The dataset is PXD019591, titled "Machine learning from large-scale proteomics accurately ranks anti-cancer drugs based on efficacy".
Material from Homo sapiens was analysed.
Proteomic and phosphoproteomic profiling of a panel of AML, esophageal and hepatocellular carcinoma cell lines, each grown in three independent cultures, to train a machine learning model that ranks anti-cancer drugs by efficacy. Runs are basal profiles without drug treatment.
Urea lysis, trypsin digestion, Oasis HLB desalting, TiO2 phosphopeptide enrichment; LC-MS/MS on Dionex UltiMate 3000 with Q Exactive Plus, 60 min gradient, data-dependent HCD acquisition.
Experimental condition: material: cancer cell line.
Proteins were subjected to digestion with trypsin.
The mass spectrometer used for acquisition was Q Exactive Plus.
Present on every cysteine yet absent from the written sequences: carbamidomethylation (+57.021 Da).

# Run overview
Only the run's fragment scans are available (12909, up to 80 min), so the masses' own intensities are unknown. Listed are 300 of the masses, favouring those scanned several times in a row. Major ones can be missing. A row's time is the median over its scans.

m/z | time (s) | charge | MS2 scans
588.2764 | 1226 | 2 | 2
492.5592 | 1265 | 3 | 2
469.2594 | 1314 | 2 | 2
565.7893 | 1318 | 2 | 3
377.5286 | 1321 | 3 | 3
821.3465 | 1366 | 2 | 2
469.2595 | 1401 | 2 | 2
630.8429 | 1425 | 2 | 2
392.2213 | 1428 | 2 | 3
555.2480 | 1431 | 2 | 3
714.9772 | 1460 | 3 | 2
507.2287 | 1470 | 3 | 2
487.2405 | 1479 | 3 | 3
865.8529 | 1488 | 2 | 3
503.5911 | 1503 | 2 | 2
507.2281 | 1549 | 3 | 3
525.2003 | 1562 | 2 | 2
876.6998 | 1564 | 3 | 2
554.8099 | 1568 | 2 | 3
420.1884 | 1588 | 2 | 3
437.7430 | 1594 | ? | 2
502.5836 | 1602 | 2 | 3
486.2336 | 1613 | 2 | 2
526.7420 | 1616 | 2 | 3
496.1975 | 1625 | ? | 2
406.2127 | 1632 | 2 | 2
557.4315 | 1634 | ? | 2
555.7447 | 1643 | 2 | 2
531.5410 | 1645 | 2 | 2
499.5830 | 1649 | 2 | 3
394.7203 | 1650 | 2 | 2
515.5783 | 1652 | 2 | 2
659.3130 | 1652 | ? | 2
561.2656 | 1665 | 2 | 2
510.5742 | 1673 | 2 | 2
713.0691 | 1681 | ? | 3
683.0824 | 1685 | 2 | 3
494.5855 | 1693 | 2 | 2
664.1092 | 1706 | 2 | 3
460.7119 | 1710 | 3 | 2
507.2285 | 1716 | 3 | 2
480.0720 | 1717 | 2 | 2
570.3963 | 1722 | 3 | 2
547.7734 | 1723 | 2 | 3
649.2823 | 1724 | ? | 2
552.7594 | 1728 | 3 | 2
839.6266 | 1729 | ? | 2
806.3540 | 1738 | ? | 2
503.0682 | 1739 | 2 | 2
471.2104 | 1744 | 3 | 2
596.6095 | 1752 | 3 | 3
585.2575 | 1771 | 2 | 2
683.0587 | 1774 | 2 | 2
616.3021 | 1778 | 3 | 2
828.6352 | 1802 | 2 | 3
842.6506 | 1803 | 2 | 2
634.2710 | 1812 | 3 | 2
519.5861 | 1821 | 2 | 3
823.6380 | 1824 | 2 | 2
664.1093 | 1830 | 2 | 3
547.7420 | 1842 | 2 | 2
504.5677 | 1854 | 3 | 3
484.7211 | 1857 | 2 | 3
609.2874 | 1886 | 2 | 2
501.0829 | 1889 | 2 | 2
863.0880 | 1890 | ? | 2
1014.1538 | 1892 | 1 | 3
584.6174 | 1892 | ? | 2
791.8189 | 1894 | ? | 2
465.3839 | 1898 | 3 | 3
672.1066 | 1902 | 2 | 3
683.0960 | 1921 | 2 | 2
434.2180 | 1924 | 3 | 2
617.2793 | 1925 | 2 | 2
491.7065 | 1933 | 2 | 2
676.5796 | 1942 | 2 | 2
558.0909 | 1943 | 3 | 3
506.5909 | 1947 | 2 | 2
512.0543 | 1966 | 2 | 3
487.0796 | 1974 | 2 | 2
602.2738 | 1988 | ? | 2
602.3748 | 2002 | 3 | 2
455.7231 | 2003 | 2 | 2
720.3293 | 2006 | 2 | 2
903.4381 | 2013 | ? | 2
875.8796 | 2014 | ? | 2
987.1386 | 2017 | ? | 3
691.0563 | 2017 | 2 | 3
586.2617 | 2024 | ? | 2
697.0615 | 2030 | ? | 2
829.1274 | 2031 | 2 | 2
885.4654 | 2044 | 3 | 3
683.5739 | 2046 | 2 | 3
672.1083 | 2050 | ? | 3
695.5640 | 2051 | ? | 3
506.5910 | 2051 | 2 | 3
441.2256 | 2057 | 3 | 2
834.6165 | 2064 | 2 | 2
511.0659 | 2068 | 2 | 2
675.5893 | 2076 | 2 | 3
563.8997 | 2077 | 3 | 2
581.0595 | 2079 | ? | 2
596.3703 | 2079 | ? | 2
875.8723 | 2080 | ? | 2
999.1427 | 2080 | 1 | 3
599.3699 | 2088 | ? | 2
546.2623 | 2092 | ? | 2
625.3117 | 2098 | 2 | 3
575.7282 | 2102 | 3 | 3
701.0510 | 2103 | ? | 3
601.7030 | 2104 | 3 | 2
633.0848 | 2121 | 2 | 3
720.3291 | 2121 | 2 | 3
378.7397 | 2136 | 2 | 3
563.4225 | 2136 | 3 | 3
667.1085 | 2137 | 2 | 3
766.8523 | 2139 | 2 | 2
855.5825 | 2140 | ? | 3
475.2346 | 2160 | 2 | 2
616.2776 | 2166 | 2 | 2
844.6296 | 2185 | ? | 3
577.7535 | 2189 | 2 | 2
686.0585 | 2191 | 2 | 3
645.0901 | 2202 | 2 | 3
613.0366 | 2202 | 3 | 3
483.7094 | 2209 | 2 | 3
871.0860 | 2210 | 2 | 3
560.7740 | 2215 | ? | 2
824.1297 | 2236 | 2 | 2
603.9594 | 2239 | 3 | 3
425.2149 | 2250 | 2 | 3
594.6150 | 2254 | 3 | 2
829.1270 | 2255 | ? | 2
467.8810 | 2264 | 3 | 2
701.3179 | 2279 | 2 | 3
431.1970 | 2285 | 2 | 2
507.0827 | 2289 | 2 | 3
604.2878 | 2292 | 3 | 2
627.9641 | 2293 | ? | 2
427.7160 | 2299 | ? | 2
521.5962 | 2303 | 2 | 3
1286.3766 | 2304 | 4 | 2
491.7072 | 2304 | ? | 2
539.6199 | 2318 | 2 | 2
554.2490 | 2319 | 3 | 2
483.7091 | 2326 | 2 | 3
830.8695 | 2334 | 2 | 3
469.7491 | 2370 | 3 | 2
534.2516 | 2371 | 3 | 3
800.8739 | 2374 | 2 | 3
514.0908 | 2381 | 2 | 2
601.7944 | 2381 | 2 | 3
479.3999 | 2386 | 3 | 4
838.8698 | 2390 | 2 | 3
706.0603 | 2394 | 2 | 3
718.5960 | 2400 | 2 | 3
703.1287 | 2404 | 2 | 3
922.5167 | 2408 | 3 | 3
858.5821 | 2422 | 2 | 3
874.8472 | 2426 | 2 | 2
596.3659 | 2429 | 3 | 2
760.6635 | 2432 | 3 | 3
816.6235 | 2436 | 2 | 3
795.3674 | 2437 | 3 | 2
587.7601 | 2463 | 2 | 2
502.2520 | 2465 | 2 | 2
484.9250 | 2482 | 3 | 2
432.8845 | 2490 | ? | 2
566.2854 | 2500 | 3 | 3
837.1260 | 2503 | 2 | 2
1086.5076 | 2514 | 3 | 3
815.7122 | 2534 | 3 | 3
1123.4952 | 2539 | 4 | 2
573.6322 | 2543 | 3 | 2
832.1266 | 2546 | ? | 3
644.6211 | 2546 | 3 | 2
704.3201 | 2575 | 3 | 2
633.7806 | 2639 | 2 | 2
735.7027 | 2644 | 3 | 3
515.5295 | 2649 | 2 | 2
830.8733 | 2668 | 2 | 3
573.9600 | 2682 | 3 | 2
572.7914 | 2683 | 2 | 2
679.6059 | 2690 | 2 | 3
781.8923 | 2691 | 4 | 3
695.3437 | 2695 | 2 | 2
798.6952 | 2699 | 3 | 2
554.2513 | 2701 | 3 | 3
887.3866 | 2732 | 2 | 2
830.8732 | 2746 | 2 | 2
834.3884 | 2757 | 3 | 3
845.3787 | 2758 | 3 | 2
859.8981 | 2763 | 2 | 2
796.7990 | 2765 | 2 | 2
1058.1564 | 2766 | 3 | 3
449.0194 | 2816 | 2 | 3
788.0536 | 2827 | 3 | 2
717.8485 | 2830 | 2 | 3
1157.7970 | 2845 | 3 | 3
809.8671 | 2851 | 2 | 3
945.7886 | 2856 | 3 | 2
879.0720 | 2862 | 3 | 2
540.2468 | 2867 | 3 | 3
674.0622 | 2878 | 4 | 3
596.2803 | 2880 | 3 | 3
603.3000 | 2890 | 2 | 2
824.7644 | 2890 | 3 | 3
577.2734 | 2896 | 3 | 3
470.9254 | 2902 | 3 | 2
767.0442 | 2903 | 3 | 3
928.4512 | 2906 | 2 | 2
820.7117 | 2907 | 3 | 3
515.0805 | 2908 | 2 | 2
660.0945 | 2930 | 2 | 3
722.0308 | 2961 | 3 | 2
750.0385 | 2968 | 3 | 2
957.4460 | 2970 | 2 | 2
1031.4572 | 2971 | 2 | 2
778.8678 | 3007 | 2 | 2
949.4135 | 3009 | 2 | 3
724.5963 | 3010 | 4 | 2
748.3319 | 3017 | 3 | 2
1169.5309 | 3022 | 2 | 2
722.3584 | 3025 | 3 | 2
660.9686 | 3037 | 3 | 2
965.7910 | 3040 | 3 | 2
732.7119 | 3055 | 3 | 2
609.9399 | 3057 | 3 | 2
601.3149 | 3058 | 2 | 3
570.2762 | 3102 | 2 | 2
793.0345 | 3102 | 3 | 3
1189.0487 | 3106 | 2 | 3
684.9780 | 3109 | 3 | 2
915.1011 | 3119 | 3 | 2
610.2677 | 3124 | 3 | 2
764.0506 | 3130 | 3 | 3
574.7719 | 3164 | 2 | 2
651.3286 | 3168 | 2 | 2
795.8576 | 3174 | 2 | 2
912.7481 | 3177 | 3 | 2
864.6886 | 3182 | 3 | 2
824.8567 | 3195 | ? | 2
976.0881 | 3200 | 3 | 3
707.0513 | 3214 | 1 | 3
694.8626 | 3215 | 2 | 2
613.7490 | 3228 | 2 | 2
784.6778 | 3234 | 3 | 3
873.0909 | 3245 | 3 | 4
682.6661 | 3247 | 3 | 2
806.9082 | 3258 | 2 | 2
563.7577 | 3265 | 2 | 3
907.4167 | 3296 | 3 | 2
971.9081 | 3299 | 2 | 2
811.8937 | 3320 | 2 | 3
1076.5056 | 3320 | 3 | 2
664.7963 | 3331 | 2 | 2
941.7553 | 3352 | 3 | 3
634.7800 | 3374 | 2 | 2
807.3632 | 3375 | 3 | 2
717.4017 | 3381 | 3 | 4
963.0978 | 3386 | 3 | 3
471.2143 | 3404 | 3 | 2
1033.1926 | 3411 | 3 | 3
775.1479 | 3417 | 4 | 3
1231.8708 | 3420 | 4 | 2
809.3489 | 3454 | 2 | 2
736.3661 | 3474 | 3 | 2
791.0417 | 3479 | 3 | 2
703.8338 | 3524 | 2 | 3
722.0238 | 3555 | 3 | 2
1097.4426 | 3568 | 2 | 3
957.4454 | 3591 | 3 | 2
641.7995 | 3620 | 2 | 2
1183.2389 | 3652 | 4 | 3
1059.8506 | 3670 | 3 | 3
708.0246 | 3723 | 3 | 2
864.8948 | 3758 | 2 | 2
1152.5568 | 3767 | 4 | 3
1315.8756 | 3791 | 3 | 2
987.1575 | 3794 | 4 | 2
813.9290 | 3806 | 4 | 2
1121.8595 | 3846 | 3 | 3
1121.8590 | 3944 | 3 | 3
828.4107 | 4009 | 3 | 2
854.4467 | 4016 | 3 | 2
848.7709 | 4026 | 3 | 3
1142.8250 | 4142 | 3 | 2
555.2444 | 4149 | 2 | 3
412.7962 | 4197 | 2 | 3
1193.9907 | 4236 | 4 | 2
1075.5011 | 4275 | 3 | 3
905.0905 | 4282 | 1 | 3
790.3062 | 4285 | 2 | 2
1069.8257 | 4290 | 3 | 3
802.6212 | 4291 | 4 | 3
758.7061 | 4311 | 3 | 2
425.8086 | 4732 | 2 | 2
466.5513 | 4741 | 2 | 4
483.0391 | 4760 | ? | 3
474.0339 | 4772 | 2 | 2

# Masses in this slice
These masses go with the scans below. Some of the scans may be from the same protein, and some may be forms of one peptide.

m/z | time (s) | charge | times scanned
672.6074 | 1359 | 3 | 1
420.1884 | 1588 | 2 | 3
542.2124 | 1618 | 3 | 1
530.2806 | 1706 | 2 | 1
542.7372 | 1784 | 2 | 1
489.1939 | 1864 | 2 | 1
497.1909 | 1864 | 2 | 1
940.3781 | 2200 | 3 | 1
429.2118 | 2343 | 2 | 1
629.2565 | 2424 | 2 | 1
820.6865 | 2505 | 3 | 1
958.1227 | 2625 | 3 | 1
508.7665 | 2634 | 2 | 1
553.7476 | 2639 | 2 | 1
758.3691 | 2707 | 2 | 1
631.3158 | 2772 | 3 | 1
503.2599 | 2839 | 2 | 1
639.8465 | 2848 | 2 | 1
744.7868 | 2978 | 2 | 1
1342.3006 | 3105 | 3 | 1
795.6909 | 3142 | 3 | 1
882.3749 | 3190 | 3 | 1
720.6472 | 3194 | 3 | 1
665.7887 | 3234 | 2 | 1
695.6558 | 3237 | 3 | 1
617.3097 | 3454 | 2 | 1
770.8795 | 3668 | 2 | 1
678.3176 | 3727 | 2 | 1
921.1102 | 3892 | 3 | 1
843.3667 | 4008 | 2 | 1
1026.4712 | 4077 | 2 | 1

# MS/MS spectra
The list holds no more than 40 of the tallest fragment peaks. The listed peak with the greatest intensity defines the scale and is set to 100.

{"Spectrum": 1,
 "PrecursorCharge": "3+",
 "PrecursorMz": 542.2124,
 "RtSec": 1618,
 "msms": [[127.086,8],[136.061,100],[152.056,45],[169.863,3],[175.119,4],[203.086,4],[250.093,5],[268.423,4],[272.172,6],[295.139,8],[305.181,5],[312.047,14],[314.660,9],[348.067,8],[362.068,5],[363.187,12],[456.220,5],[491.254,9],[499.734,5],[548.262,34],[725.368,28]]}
Match: AMS[+79.9663]CPSGEPHASTGR
Probability correct: 99%
Protein: Exophilin-5 (EXPH5, Q8NEV8)
Marked peaks: 548.262: y11(2+), 725.368: y7, 363.187: y7(2+), 314.660: y6(2+), 491.254: y5, 456.220: y9(2+), 499.734: y10(2+), 175.119: y1, 203.086: b2

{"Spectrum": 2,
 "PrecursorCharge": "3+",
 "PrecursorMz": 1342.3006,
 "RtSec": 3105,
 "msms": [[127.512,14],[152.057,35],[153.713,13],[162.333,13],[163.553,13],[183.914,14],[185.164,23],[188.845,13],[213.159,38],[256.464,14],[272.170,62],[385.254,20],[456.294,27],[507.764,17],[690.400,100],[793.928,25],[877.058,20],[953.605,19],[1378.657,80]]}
Match: IVVGSSVAPGNTAPSPSSPTS[+79.9663]PTSDATTSLEMNNPHAIPR
Probability correct: 15%
Alternatives: IVVGSSVAPGNTAPSPSS[+79.9663]PTSPTSDATTSLEMNNPHAIPR (confidence 10%); IVVGSSVAPGNTAPS[+79.9663]PSSPTSPTSDATTSLEMNNPHAIPR (confidence 10%)
Too few site-determining ions to place the modification firmly.
Protein: Protein numb homolog (NUMB, P49757), if the peptide is right
Marked peaks (first sequence): 690.400: y6, 272.170: y2, 213.159: b2, 456.294: y4, 185.164: a2, 385.254: y3

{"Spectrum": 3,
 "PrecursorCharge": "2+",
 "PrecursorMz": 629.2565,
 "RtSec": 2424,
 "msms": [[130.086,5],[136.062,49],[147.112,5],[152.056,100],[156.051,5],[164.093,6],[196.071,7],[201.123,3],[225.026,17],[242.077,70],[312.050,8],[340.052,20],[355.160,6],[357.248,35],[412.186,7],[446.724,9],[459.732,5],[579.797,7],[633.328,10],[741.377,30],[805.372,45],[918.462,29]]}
Match: S[+79.9663]GDLGDM[+15.9949]EPLK
Probability correct: 99%
Protein: Catenin delta-1 (CTNND1, O60716)
Marked peaks: 242.077: b3-H3PO4, 805.372: y7, 357.248: y3, 741.377: y7-CH4SO, 918.462: y8, 340.052: b3, 225.026: b2, 633.328: y5, 412.186: b5-H3PO4, 355.160: b4-H3PO4, 147.112: y1, 459.732: y8(2+), 130.086: y1-NH3

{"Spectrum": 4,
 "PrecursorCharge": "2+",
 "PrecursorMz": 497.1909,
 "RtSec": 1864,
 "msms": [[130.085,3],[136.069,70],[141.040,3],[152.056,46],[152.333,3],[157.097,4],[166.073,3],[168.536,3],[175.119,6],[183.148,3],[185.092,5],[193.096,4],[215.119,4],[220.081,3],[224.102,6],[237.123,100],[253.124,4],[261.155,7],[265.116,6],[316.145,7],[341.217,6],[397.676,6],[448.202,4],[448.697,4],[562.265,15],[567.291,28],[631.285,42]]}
Match: TYS[+79.9663]GPM[+15.9949]NK
Probability correct: 99%
Protein: Protein POF1B (POF1B, Q8WVV4)
Marked peaks: 237.123: a2, 631.285: y6-H3PO4, 562.265: y5, 316.145: y6-H3PO4(2+), 261.155: y2, 397.676: y7-H3PO4(2+), 265.116: b2, 448.202: p-H3PO4(2+), 253.124: y4(2+), 130.085: y1-NH3

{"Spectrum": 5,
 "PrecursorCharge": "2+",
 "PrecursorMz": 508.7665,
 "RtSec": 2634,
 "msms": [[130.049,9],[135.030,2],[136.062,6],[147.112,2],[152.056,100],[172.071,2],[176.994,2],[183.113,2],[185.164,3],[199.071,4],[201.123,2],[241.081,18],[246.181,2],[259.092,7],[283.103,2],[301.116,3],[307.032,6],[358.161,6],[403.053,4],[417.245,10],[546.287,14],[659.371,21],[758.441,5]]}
Match: EEIVENGVK
Probability correct: 70%
Alternatives: EEVIENGVK (confidence 30%)
These differ by one swap of neighbours.
Protein: P2X purinoceptor 7 (P2RX7, Q99572), if the peptide is right
Marked peaks (first sequence): 241.081: b2-H2O, 546.287: y5, 417.245: y4, 259.092: b2, 758.441: y7, 301.116: ENG internal, 147.112: y1, 283.103: ENG-H2O internal, 246.181: y2

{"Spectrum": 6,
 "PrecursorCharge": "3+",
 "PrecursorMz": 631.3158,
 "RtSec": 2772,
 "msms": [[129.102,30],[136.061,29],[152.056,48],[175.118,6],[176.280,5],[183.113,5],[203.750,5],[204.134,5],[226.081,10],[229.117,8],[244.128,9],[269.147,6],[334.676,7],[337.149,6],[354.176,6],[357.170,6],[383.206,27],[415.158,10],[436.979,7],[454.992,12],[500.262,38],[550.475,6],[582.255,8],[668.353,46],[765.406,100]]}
Match: [+42.0106]-SNNGLDIQDKPPAPPMR
Probability correct: 90%
Protein: Serine/threonine-protein kinase PAK 1 (PAK1, Q13153)
Marked peaks: 765.406: y7, 668.353: y6, 500.262: y4, 383.206: y7(2+), 226.081: b2-H2O, 415.158: b4, 244.128: DK internal, 229.117: LD internal, 334.676: y6(2+), 175.118: y1

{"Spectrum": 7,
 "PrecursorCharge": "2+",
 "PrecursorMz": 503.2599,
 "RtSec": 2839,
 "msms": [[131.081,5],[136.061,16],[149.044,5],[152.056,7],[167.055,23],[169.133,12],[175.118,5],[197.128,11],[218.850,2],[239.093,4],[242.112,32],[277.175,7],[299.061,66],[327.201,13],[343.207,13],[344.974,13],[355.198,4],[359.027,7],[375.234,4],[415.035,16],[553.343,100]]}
Match: SAT[+79.9663]LPLPAR
Probability correct: 65%
Alternatives: S[+79.9663]ATLPLPAR (confidence 35%)
Too few site-determining ions to place the modification firmly.
Protein: Sorbin and SH3 domain-containing protein 1 (SORBS1, Q9BX66)
Marked peaks (first sequence): 553.343: y5, 242.112: b3-H3PO4, 343.207: y3, 277.175: y5(2+), 131.081: a2, 175.118: y1, 375.234: y7-H3PO4(2+), 355.198: b4-H3PO4

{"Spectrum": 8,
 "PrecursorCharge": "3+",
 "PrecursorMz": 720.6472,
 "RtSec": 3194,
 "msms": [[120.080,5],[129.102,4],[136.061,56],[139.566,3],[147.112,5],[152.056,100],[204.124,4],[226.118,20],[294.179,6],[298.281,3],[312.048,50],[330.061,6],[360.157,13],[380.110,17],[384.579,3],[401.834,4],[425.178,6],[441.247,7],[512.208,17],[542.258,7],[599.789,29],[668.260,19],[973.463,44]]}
Match: [+42.0106]-ASSHSSS[+79.9663]PVPQGSSSDVFFK
Probability correct: 70%
Alternatives: [+42.0106]-ASSHSS[+79.9663]SPVPQGSSSDVFFK (confidence 15%)
Too few site-determining ions to place the modification firmly.
Protein: Vacuolar protein sorting-associated protein 54 (VPS54, Q9P1Q0)
Marked peaks (first sequence): 973.463: y9, 599.789: y11(2+), 668.260: b7-H3PO4, 512.208: b5, 542.258: y10-H2O(2+), 441.247: y3, 294.179: y2, 425.178: b4, 120.080: immonium F, 147.112: y1, 129.102: y1-H2O

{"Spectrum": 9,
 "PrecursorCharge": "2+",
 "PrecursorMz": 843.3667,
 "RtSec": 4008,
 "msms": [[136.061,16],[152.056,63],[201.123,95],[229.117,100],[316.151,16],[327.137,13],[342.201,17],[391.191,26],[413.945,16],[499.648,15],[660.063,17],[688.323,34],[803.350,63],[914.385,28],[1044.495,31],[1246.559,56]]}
Match: DLLSDLQDIS[+79.9663]DSER
Probability correct: 80%
Alternatives: DLLSDLQDISDS[+79.9663]ER (confidence 10%)
Too few site-determining ions to place the modification firmly.
Protein: Cyclin-dependent kinase 11A (CDK11A, Q9UQ88) (or a close relative)
Marked peaks (first sequence): 229.117: b2, 201.123: a2, 803.350: y7-H3PO4, 1246.559: y11-H3PO4, 688.323: y6-H3PO4, 1044.495: y9-H3PO4, 391.191: y3, 342.201: b3, 316.151: LSD internal

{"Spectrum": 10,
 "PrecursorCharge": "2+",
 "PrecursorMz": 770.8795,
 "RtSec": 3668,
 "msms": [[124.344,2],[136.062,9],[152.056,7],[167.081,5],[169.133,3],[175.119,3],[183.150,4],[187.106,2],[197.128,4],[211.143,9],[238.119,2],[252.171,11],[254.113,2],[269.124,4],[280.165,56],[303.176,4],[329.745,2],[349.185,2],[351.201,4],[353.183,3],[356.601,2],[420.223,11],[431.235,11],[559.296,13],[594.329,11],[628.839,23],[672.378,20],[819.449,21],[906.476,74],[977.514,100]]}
Match: VSS[+79.9663]PLASFLQQQR
Probability correct: 99%
Protein: Exophilin-5 (EXPH5, Q8NEV8)
Marked peaks: 977.514: y8, 906.476: y7, 628.839: y11-H3PO4(2+), 819.449: y6, 672.378: y5, 559.296: y4, 431.235: y3, 594.329: y10(2+), 211.143: PL internal, 303.176: y2, 183.150: PL-CO internal, 353.183: b4-H3PO4, 175.119: y1, 187.106: b2

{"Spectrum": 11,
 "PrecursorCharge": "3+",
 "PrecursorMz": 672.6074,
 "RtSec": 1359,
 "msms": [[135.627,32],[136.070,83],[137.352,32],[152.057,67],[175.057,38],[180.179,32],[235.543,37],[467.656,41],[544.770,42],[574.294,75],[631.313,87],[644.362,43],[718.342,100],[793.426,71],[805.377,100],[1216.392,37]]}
Match: GSSGS[+79.9663]PAHAESYSSGGGGQQK
Probability correct: 35%
Alternatives: GSSGSPAHAES[+79.9663]YSSGGGGQQK (confidence 10%); GSS[+79.9663]GSPAHAESYSSGGGGQQK (confidence 5%); GS[+79.9663]SGSPAHAESYSSGGGGQQK (confidence 5%)
Too few site-determining ions to place the modification firmly.
Protein: Fos-related antigen 2 (FOSL2, P15408), if the peptide is right
Marked peaks (first sequence): 805.377: y9, 718.342: y8, 631.313: y7, 574.294: y6

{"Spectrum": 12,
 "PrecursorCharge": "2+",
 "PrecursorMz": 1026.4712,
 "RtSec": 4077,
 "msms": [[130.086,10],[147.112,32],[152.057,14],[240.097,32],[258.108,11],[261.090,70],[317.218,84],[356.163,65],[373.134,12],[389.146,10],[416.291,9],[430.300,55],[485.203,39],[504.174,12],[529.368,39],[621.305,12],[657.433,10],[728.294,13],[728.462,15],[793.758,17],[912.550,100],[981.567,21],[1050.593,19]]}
Match: [-17.0265]-QLMEQDASSS[+79.9663]PSAQVIGLK
Probability correct: 85%
Alternatives: [-17.0265]-QLMEQDAS[+79.9663]SSPSAQVIGLK (confidence 5%)
Too few site-determining ions to place the modification firmly.
Protein: Oxysterol-binding protein-related protein 3 (OSBPL3, Q9H4L5)
Marked peaks (first sequence): 912.550: y9, 317.218: y3, 261.090: ME internal, 356.163: b3, 430.300: y4, 529.368: y5, 485.203: b4, 240.097: EQ-H2O internal, 147.112: y1, 981.567: y10-H3PO4, 728.462: y7, 728.294: b6, 504.174: MEQD internal, 373.134: EQD internal, 258.108: EQ internal, 389.146: MEQ internal, 130.086: y1-NH3, 657.433: y6

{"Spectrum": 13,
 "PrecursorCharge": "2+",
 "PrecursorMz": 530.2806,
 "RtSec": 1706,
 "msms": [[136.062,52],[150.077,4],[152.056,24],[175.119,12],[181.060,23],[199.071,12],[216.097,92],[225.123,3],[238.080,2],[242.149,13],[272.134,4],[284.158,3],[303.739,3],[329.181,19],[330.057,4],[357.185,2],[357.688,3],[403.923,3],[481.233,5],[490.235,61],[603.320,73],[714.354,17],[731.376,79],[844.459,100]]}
Match: SQLQISNNR
Probability correct: 99%
Protein: Desmoplakin (DSP, P15924)
Marked peaks: 844.459: y7, 216.097: b2, 731.376: y6, 603.320: y5, 490.235: y4, 329.181: b3, 714.354: y6-NH3, 242.149: QL internal, 175.119: y1, 199.071: b2-NH3, 272.134: y2-NH3, 357.185: y6-H2O(2+)

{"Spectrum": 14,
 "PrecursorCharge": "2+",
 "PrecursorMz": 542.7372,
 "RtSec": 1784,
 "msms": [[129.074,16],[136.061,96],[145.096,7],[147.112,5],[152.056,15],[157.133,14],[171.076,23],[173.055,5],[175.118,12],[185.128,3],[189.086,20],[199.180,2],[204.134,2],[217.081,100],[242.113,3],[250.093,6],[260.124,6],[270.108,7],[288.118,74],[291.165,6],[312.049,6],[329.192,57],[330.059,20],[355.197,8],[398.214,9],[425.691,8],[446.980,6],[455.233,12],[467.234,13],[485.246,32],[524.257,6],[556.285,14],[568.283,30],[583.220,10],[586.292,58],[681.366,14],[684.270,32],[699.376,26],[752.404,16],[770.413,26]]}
Match: TDALTSS[+79.9663]PGR
Probability correct: 95%
Protein: DNA replication licensing factor MCM2 (MCM2, P49736)
Marked peaks: 217.081: b2, 288.118: b3, 586.292: y6-H3PO4, 329.192: y3, 684.270: y6, 485.246: y5-H3PO4, 770.413: y8-H3PO4, 699.376: y7-H3PO4, 189.086: a2, 157.133: AL-CO internal, 175.118: y1, 583.220: y5, 398.214: y4-H3PO4, 425.691: y8-H2O(2+), 270.108: b3-H2O, 260.124: a3, 185.128: AL internal

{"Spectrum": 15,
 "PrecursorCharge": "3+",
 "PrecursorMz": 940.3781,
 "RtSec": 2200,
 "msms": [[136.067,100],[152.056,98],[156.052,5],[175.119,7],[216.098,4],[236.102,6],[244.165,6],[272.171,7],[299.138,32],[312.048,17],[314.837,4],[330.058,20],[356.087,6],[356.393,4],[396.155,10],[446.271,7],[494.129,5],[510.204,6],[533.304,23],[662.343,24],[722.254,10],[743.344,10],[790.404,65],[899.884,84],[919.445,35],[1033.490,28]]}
Match: YYS[+79.9663]PCEEHPAETNQNEGAESGTIR
Probability correct: 85%
Protein: Rho guanine nucleotide exchange factor 35 (ARHGEF35, A5YM69)
Marked peaks: 790.404: y8, 919.445: y9, 299.138: a2, 1033.490: y10, 662.343: y6, 533.304: y5, 722.254: b11(2+), 396.155: b3-H3PO4, 175.119: y1, 446.271: y4, 494.129: b3

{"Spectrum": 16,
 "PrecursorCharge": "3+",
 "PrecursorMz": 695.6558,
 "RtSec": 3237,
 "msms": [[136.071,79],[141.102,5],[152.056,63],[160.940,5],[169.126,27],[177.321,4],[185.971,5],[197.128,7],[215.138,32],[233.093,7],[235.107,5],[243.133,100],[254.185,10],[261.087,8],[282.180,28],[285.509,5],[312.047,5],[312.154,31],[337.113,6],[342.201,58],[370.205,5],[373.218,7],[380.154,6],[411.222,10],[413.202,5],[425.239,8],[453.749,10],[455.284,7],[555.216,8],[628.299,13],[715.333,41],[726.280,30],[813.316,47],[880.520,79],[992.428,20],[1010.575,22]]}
Match: IEVLPVDTGAGGYSGNSGS[+79.9663]PK
Probability correct: 85%
Alternatives: IEVLPVDTGAGGYSGNS[+79.9663]GSPK (confidence 5%)
Too few site-determining ions to place the modification firmly.
Protein: USP6 N-terminal-like protein (USP6NL, Q92738)
Marked peaks (first sequence): 243.133: b2, 342.201: b3, 813.316: y8, 715.333: y8-H3PO4, 215.138: a2, 312.154: PVD internal, 726.280: y7, 628.299: y7-H3PO4, 555.216: y5, 425.239: LPVD internal, 197.128: PV internal, 455.284: b4, 413.202: PVDT internal, 370.205: y4-H3PO4

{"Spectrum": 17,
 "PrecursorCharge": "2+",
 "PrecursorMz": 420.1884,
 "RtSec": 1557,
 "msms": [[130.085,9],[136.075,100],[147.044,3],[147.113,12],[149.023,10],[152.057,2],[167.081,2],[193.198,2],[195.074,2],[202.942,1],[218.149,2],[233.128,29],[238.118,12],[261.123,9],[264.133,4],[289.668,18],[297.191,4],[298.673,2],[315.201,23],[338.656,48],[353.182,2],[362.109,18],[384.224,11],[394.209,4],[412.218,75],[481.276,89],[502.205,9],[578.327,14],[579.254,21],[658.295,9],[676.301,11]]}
Match: YPPS[+79.9663]PAK
Probability correct: 99%
Protein: Aldehyde dehydrogenase, dimeric NADP-preferring (ALDH3A1, P30838)
Marked peaks: 136.075: immonium Y, 481.276: y5-H3PO4, 338.656: y6(2+), 233.128: a2, 315.201: y3, 579.254: y5, 362.109: PPS[+79.9663] internal, 289.668: y6-H3PO4(2+), 578.327: y6-H3PO4, 147.113: y1, 384.224: y4-H3PO4, 676.301: y6, 261.123: b2, 658.295: y6-H2O, 130.085: y1-NH3, 297.191: y3-H2O, 218.149: y2

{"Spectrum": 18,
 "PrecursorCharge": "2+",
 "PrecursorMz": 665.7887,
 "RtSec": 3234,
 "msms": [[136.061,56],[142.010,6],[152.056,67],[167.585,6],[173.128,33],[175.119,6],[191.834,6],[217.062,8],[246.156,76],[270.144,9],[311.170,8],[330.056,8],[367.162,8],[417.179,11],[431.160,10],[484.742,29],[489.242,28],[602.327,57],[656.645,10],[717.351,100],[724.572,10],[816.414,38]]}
Match: SLS[+79.9663]M[+15.9949]VDLQDAR
Probability correct: 50%
Alternatives: S[+79.9663]LSM[+15.9949]VDLQDAR (confidence 50%)
Too few site-determining ions to place the modification firmly.
Protein: Disabled homolog 2-interacting protein (DAB2IP, Q5VWQ8)
Marked peaks (first sequence): 717.351: y6, 246.156: y2, 602.327: y5, 816.414: y7, 173.128: a2, 489.242: y4, 417.179: b4-H3PO4, 270.144: b3-H3PO4, 175.119: y1

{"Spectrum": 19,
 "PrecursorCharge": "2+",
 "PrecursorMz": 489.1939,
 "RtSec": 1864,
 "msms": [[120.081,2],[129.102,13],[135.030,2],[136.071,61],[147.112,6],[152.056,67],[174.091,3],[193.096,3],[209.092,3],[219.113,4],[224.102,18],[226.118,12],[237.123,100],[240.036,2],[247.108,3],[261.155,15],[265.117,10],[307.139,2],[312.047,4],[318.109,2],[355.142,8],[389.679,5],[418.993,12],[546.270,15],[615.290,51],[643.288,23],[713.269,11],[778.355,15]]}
Compared with scan 4, this peptide measures about 15.99 Da lighter. Recurring here: scan 4's b2 and y2. Shifted by that mass: scan 4's y5 to 546.270.
Match: TYS[+79.9663]GPMNK
Probability correct: 99%
Protein: Protein POF1B (POF1B, Q8WVV4)
Marked peaks: 237.123: a2, 615.290: y6-H3PO4, 261.155: y2, 778.355: y7-H3PO4, 546.270: y5, 129.102: y1-H2O, 713.269: y6, 265.117: b2, 147.112: y1, 389.679: y7-H3PO4(2+), 247.108: b2-H2O

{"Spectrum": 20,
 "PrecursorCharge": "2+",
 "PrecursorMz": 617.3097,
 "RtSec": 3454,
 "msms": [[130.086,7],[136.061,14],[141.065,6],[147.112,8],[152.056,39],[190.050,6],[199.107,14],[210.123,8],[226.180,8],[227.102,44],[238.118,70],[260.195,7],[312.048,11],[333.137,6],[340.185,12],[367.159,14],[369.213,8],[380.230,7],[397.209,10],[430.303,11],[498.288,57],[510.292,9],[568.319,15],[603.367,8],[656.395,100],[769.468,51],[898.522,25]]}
Match: S[+79.9663]APELPEGILK
Probability correct: 99%
Protein: Pleckstrin homology domain-containing family G member 6 (PLEKHG6, Q3KR16)
Marked peaks: 656.395: y6, 238.118: b3-H3PO4, 498.288: y9(2+), 227.102: PE internal, 898.522: y8, 568.319: p-H3PO4(2+), 199.107: PE-CO internal, 367.159: b4-H3PO4, 340.185: PEL internal, 430.303: y4, 397.209: LPEG internal, 510.292: PEGIL internal, 147.112: y1, 260.195: y2, 130.086: y1-NH3, 141.065: b2-H3PO4

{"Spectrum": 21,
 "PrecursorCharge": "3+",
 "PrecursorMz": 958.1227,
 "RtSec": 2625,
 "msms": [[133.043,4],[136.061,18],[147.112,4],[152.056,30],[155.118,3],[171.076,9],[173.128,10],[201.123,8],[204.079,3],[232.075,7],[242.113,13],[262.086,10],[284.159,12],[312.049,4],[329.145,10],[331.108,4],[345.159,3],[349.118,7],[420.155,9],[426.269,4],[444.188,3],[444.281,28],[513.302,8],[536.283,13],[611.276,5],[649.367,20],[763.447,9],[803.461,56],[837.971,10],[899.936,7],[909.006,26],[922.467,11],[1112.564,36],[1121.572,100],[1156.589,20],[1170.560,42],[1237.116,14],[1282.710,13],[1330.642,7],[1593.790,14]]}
Match: ISTCAPSTLHITQNTEQELHS[+79.9663]PTVK
Probability correct: 90%
Protein: Protein POF1B (POF1B, Q8WVV4)
Marked peaks: 1121.572: y20-H3PO4(2+), 1170.560: y20(2+), 444.281: y4, 649.367: PSTLHI internal, 1593.790: y14-H3PO4, 1237.116: y22-H3PO4(2+), 536.283: PSTLH internal, 284.159: b3-H2O, 922.467: y16-H3PO4(2+), 173.128: a2, 262.086: TC internal, 420.155: STCA internal, 763.447: y7-H3PO4, 513.302: y5-H3PO4, 201.123: b2, 349.118: STC internal, 232.075: CA internal, 611.276: y5, 133.043: immonium C(cam), 331.108: STC-H2O internal, 147.112: y1, 426.269: y4-H2O, 204.079: CA-CO internal, 444.188: b4-H2O

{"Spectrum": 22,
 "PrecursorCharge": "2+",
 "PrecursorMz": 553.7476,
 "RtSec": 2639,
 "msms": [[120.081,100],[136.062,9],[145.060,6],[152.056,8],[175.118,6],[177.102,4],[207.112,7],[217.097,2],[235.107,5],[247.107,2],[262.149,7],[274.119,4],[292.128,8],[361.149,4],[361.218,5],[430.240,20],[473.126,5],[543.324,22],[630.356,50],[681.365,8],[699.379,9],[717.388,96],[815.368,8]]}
Match: SGFSSIS[+79.9663]VSR
Probability correct: 98%
Protein: Keratin, type II cytoskeletal 6B (KRT6B, P04259) (or a close relative), a common contaminant
Marked peaks: 120.081: immonium F, 717.388: y7-H3PO4, 630.356: y6-H3PO4, 543.324: y5-H3PO4, 430.240: y4-H3PO4, 292.128: b3, 815.368: y7, 262.149: y2, 207.112: FS-CO internal, 145.060: b2, 175.118: y1, 361.218: y3, 235.107: FS internal, 361.149: b4-H2O, 274.119: b3-H2O, 217.097: FS-H2O internal

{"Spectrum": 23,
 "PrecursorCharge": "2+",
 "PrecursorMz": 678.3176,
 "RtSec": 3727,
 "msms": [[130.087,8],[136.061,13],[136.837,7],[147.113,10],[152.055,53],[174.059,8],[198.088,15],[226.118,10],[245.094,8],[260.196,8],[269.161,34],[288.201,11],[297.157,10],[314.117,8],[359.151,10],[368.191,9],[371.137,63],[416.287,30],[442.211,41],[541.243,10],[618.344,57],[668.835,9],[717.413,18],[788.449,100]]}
Match: [+42.0106]-MAS[+79.9663]GVAVSDGVIK
Probability correct: 99%
Protein: Cofilin-1 (CFL1, P23528)
Marked peaks: 788.449: y8, 371.137: b4-H3PO4, 618.344: y6, 416.287: y4, 717.413: y7, 147.113: y1, 541.243: b6-H3PO4, 174.059: b1, 314.117: b3-H3PO4, 130.087: y1-NH3, 260.196: y2, 245.094: b2

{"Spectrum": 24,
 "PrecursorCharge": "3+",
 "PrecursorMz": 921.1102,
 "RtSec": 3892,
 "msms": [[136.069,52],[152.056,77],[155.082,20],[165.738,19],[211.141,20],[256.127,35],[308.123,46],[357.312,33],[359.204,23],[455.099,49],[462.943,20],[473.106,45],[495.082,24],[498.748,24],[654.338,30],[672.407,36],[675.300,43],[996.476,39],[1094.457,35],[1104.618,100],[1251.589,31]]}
Match: SGYIPSNILEPLQPGTPGTQGQS[+79.9663]PSR
Probability correct: 55%
Alternatives: SGYIPSNILEPLQPGTPGT[+79.9663]QGQSPSR (confidence 5%)
Too few site-determining ions to place the modification firmly.
Protein: Epidermal growth factor receptor kinase substrate 8-like protein 3 (EPS8L3, Q8TE67), if the peptide is right
Marked peaks (first sequence): 308.123: b3, 675.300: y13(2+), 996.476: y10-H3PO4, 256.127: PGT internal, 1094.457: y10, 1251.589: y13-H3PO4, 498.748: y10-H3PO4(2+), 359.204: y3

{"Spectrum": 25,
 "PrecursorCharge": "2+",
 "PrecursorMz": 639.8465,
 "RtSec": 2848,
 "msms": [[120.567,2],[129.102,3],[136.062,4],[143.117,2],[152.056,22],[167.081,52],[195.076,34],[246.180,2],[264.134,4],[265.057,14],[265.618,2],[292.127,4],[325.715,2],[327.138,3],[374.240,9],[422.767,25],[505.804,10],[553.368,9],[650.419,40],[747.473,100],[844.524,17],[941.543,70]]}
Match: AVPS[+79.9663]PPPPPIVK
Probability correct: 99%
Protein: Unconventional myosin-XVB (MYO15B, Q96JP2)
Marked peaks: 747.473: y7, 650.419: y6, 422.767: y8(2+), 844.524: y8, 265.057: PS[+79.9663] internal, 505.804: y10-H3PO4(2+), 374.240: y7(2+), 553.368: y5, 129.102: y1-H2O, 246.180: y2, 325.715: y6(2+), 143.117: a2

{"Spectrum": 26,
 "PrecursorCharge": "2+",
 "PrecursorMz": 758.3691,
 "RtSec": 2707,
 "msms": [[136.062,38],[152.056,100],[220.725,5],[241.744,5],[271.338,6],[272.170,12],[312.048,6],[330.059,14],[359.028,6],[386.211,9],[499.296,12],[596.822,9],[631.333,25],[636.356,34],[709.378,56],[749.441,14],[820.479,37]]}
Match: VGS[+79.9663]SGDIALHINPR
Probability correct: 90%
Alternatives: VGSS[+79.9663]GDIALHINPR (confidence 10%)
Too few site-determining ions to place the modification firmly.
Protein: Galectin-4 (LGALS4, P56470)
Marked peaks (first sequence): 709.378: p-H3PO4(2+), 820.479: y7, 636.356: y5, 631.333: y12-H3PO4(2+), 749.441: y6, 272.170: y2, 499.296: y4, 596.822: y11(2+), 386.211: y3

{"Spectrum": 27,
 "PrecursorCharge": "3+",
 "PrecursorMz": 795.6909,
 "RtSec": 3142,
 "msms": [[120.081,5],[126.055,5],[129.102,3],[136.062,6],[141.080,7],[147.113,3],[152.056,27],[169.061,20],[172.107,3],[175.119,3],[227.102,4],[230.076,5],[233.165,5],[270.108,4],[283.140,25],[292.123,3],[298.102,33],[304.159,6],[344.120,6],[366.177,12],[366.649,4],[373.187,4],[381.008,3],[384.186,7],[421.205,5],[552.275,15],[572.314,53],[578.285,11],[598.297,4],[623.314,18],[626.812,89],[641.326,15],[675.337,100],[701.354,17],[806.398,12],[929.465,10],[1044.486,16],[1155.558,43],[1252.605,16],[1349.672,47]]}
Match: [+42.0106]-S[+79.9663]GEPGQTSVAPPPEEVEPGSGVR
Probability correct: 80%
Alternatives: [+42.0106]-SGEPGQTS[+79.9663]VAPPPEEVEPGSGVR (confidence 5%)
Too few site-determining ions to place the modification firmly.
Protein: Migration and invasion enhancer 1 (MIEN1, Q9BRT3)
Marked peaks (first sequence): 675.337: y13(2+), 626.812: y12(2+), 572.314: y6, 1349.672: y13, 1155.558: y11, 298.102: b3-H3PO4, 283.140: PGQ internal, 169.061: b2-H3PO4, 701.354: y7, 1252.605: y12, 578.285: y11(2+), 929.465: y9, 384.186: PGQT internal, 421.205: PPPE internal, 227.102: EP internal, 175.119: y1

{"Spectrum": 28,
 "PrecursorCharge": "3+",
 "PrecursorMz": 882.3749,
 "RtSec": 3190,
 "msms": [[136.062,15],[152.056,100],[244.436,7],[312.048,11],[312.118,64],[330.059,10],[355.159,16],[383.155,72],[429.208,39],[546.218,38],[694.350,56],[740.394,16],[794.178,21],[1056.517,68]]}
Match: unidentified

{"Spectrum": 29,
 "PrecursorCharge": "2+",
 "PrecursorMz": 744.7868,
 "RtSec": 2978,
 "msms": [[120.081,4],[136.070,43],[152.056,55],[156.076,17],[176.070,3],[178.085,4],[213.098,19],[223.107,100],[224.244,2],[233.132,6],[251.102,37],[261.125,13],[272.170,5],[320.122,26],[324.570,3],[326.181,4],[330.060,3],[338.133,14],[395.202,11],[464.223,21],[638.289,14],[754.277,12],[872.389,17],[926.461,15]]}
Match: SYSYSFSSSS[+79.9663]IGH
Probability correct: 60%
Alternatives: SYSYSFSSS[+79.9663]SIGH (confidence 15%); SYSYSFSS[+79.9663]SSIGH (confidence 10%); SYSYSFS[+79.9663]SSSIGH (confidence 10%)
Too few site-determining ions to place the modification firmly.
Protein: Desmoplakin (DSP, P15924)
Marked peaks (first sequence): 223.107: a2, 251.102: b2, 320.122: b3-H2O, 213.098: y2, 156.076: y1, 338.133: b3, 754.277: y7, 395.202: y4-H3PO4, 120.081: immonium F, 326.181: y3

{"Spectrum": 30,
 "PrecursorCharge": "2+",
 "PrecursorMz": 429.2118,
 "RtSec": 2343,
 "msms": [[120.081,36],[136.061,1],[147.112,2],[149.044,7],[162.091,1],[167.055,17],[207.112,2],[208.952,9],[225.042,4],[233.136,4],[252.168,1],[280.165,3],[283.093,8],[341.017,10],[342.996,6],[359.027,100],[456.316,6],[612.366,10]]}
Match: FS[+79.9663]SPIVK
Probability correct: 50%
Alternatives: FSS[+79.9663]PIVK (confidence 45%)
Too few site-determining ions to place the modification firmly.
Protein: Nuclear pore complex protein Nup153 (NUP153, P49790)
Marked peaks (first sequence): 120.081: immonium F, 612.366: y6-H3PO4, 456.316: y4, 147.112: y1

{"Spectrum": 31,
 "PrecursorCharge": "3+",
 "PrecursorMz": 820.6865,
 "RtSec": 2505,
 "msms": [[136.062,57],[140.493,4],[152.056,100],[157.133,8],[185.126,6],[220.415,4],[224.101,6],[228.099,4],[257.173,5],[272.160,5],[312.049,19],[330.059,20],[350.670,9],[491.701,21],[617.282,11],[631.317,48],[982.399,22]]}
Match: ALSSAVQASPTS[+79.9663]PGGSPSS[+79.9663]PSSGQR
Probability correct: 15%
Alternatives: ALSSAVQAS[+79.9663]PTSPGGSPSS[+79.9663]PSSGQR (confidence 15%); ALSSAVQASPTSPGGS[+79.9663]PSS[+79.9663]PSSGQR (confidence 10%); ALSS[+79.9663]AVQASPTSPGGSPSS[+79.9663]PSSGQR (confidence 5%)
Too few site-determining ions to place the modification firmly.
Protein: Histone-lysine N-methyltransferase 2A (KMT2A, Q03164), if the peptide is right
Marked peaks (first sequence): 631.317: y6, 982.399: y9, 491.701: y9(2+), 350.670: y7-H3PO4(2+), 157.133: a2, 185.126: b2, 272.160: b3

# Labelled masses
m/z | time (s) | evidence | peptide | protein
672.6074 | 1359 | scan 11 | GSSGS[+79.9663]PAHAESYSSGGGGQQK (only a guess) | FOSL2, if the peptide is right
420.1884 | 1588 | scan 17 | YPPS[+79.9663]PAK | ALDH3A1
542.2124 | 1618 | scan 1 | AMS[+79.9663]CPSGEPHASTGR | EXPH5
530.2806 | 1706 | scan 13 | SQLQISNNR | DSP
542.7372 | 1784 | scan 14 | TDALTSS[+79.9663]PGR | MCM2
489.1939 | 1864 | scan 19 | TYS[+79.9663]GPMNK | POF1B
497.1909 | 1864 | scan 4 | TYS[+79.9663]GPM[+15.9949]NK | POF1B
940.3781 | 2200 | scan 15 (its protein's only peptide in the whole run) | YYS[+79.9663]PCEEHPAETNQNEGAESGTIR | ARHGEF35 (rests on one peptide)
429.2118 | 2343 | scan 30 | FS[+79.9663]SPIVK (site uncertain) | NUP153
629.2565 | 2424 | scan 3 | S[+79.9663]GDLGDM[+15.9949]EPLK | CTNND1
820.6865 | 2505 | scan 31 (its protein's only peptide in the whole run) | ALSSAVQASPTS[+79.9663]PGGSPSS[+79.9663]PSSGQR (only a guess) | KMT2A, if the peptide is right (rests on one peptide)
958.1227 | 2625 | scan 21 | ISTCAPSTLHITQNTEQELHS[+79.9663]PTVK | POF1B
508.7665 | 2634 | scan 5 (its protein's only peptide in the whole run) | EEIVENGVK (uncertain) | P2RX7, if the peptide is right (rests on one peptide)
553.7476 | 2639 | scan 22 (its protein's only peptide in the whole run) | SGFSSIS[+79.9663]VSR | KRT6B (or a close relative), a contaminant (rests on one peptide)
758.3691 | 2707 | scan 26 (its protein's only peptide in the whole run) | VGS[+79.9663]SGDIALHINPR (site uncertain) | LGALS4 (rests on one peptide)
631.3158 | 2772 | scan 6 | [+42.0106]-SNNGLDIQDKPPAPPMR | PAK1
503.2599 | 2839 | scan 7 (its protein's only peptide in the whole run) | SAT[+79.9663]LPLPAR (site uncertain) | SORBS1 (rests on one peptide)
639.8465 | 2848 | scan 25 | AVPS[+79.9663]PPPPPIVK | MYO15B
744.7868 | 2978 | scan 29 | SYSYSFSSSS[+79.9663]IGH (site uncertain) | DSP
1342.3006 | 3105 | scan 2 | IVVGSSVAPGNTAPSPSSPTS[+79.9663]PTSDATTSLEMNNPHAIPR (only a guess) | NUMB, if the peptide is right
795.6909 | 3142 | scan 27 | [+42.0106]-S[+79.9663]GEPGQTSVAPPPEEVEPGSGVR (site uncertain) | MIEN1
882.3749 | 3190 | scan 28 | unlabelled | -
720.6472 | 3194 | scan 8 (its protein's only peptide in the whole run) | [+42.0106]-ASSHSSS[+79.9663]PVPQGSSSDVFFK (site uncertain) | VPS54 (rests on one peptide)
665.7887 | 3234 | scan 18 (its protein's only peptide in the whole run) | SLS[+79.9663]M[+15.9949]VDLQDAR (site uncertain) | DAB2IP (rests on one peptide)
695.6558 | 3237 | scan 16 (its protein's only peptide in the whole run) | IEVLPVDTGAGGYSGNSGS[+79.9663]PK (site uncertain) | USP6NL (rests on one peptide)
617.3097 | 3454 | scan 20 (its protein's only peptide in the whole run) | S[+79.9663]APELPEGILK | PLEKHG6 (rests on one peptide)
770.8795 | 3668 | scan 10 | VSS[+79.9663]PLASFLQQQR | EXPH5
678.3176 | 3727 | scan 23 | [+42.0106]-MAS[+79.9663]GVAVSDGVIK | CFL1
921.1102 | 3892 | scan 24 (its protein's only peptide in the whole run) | SGYIPSNILEPLQPGTPGTQGQS[+79.9663]PSR (uncertain) | EPS8L3, if the peptide is right (rests on one peptide)
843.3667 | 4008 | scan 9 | DLLSDLQDIS[+79.9663]DSER (site uncertain) | CDK11A (or a close relative)
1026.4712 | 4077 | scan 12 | [-17.0265]-QLMEQDASSS[+79.9663]PSAQVIGLK (site uncertain) | OSBPL3

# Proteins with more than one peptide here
- Scans 1 and 10: 2 peptides of Exophilin-5 (EXPH5, Q8NEV8). These scans cover residues 1122-1136 and 1766-1778 of its 1989 residues.
- Scans 4, 19 and 21: 2 peptides of Protein POF1B (POF1B, Q8WVV4). These scans cover residues 54-61 and 103-127 of its 589 residues.
- Scans 13 and 29: 2 peptides of Desmoplakin (DSP, P15924). These scans cover residues 1754-1762 and 2859-2871 of its 2871 residues.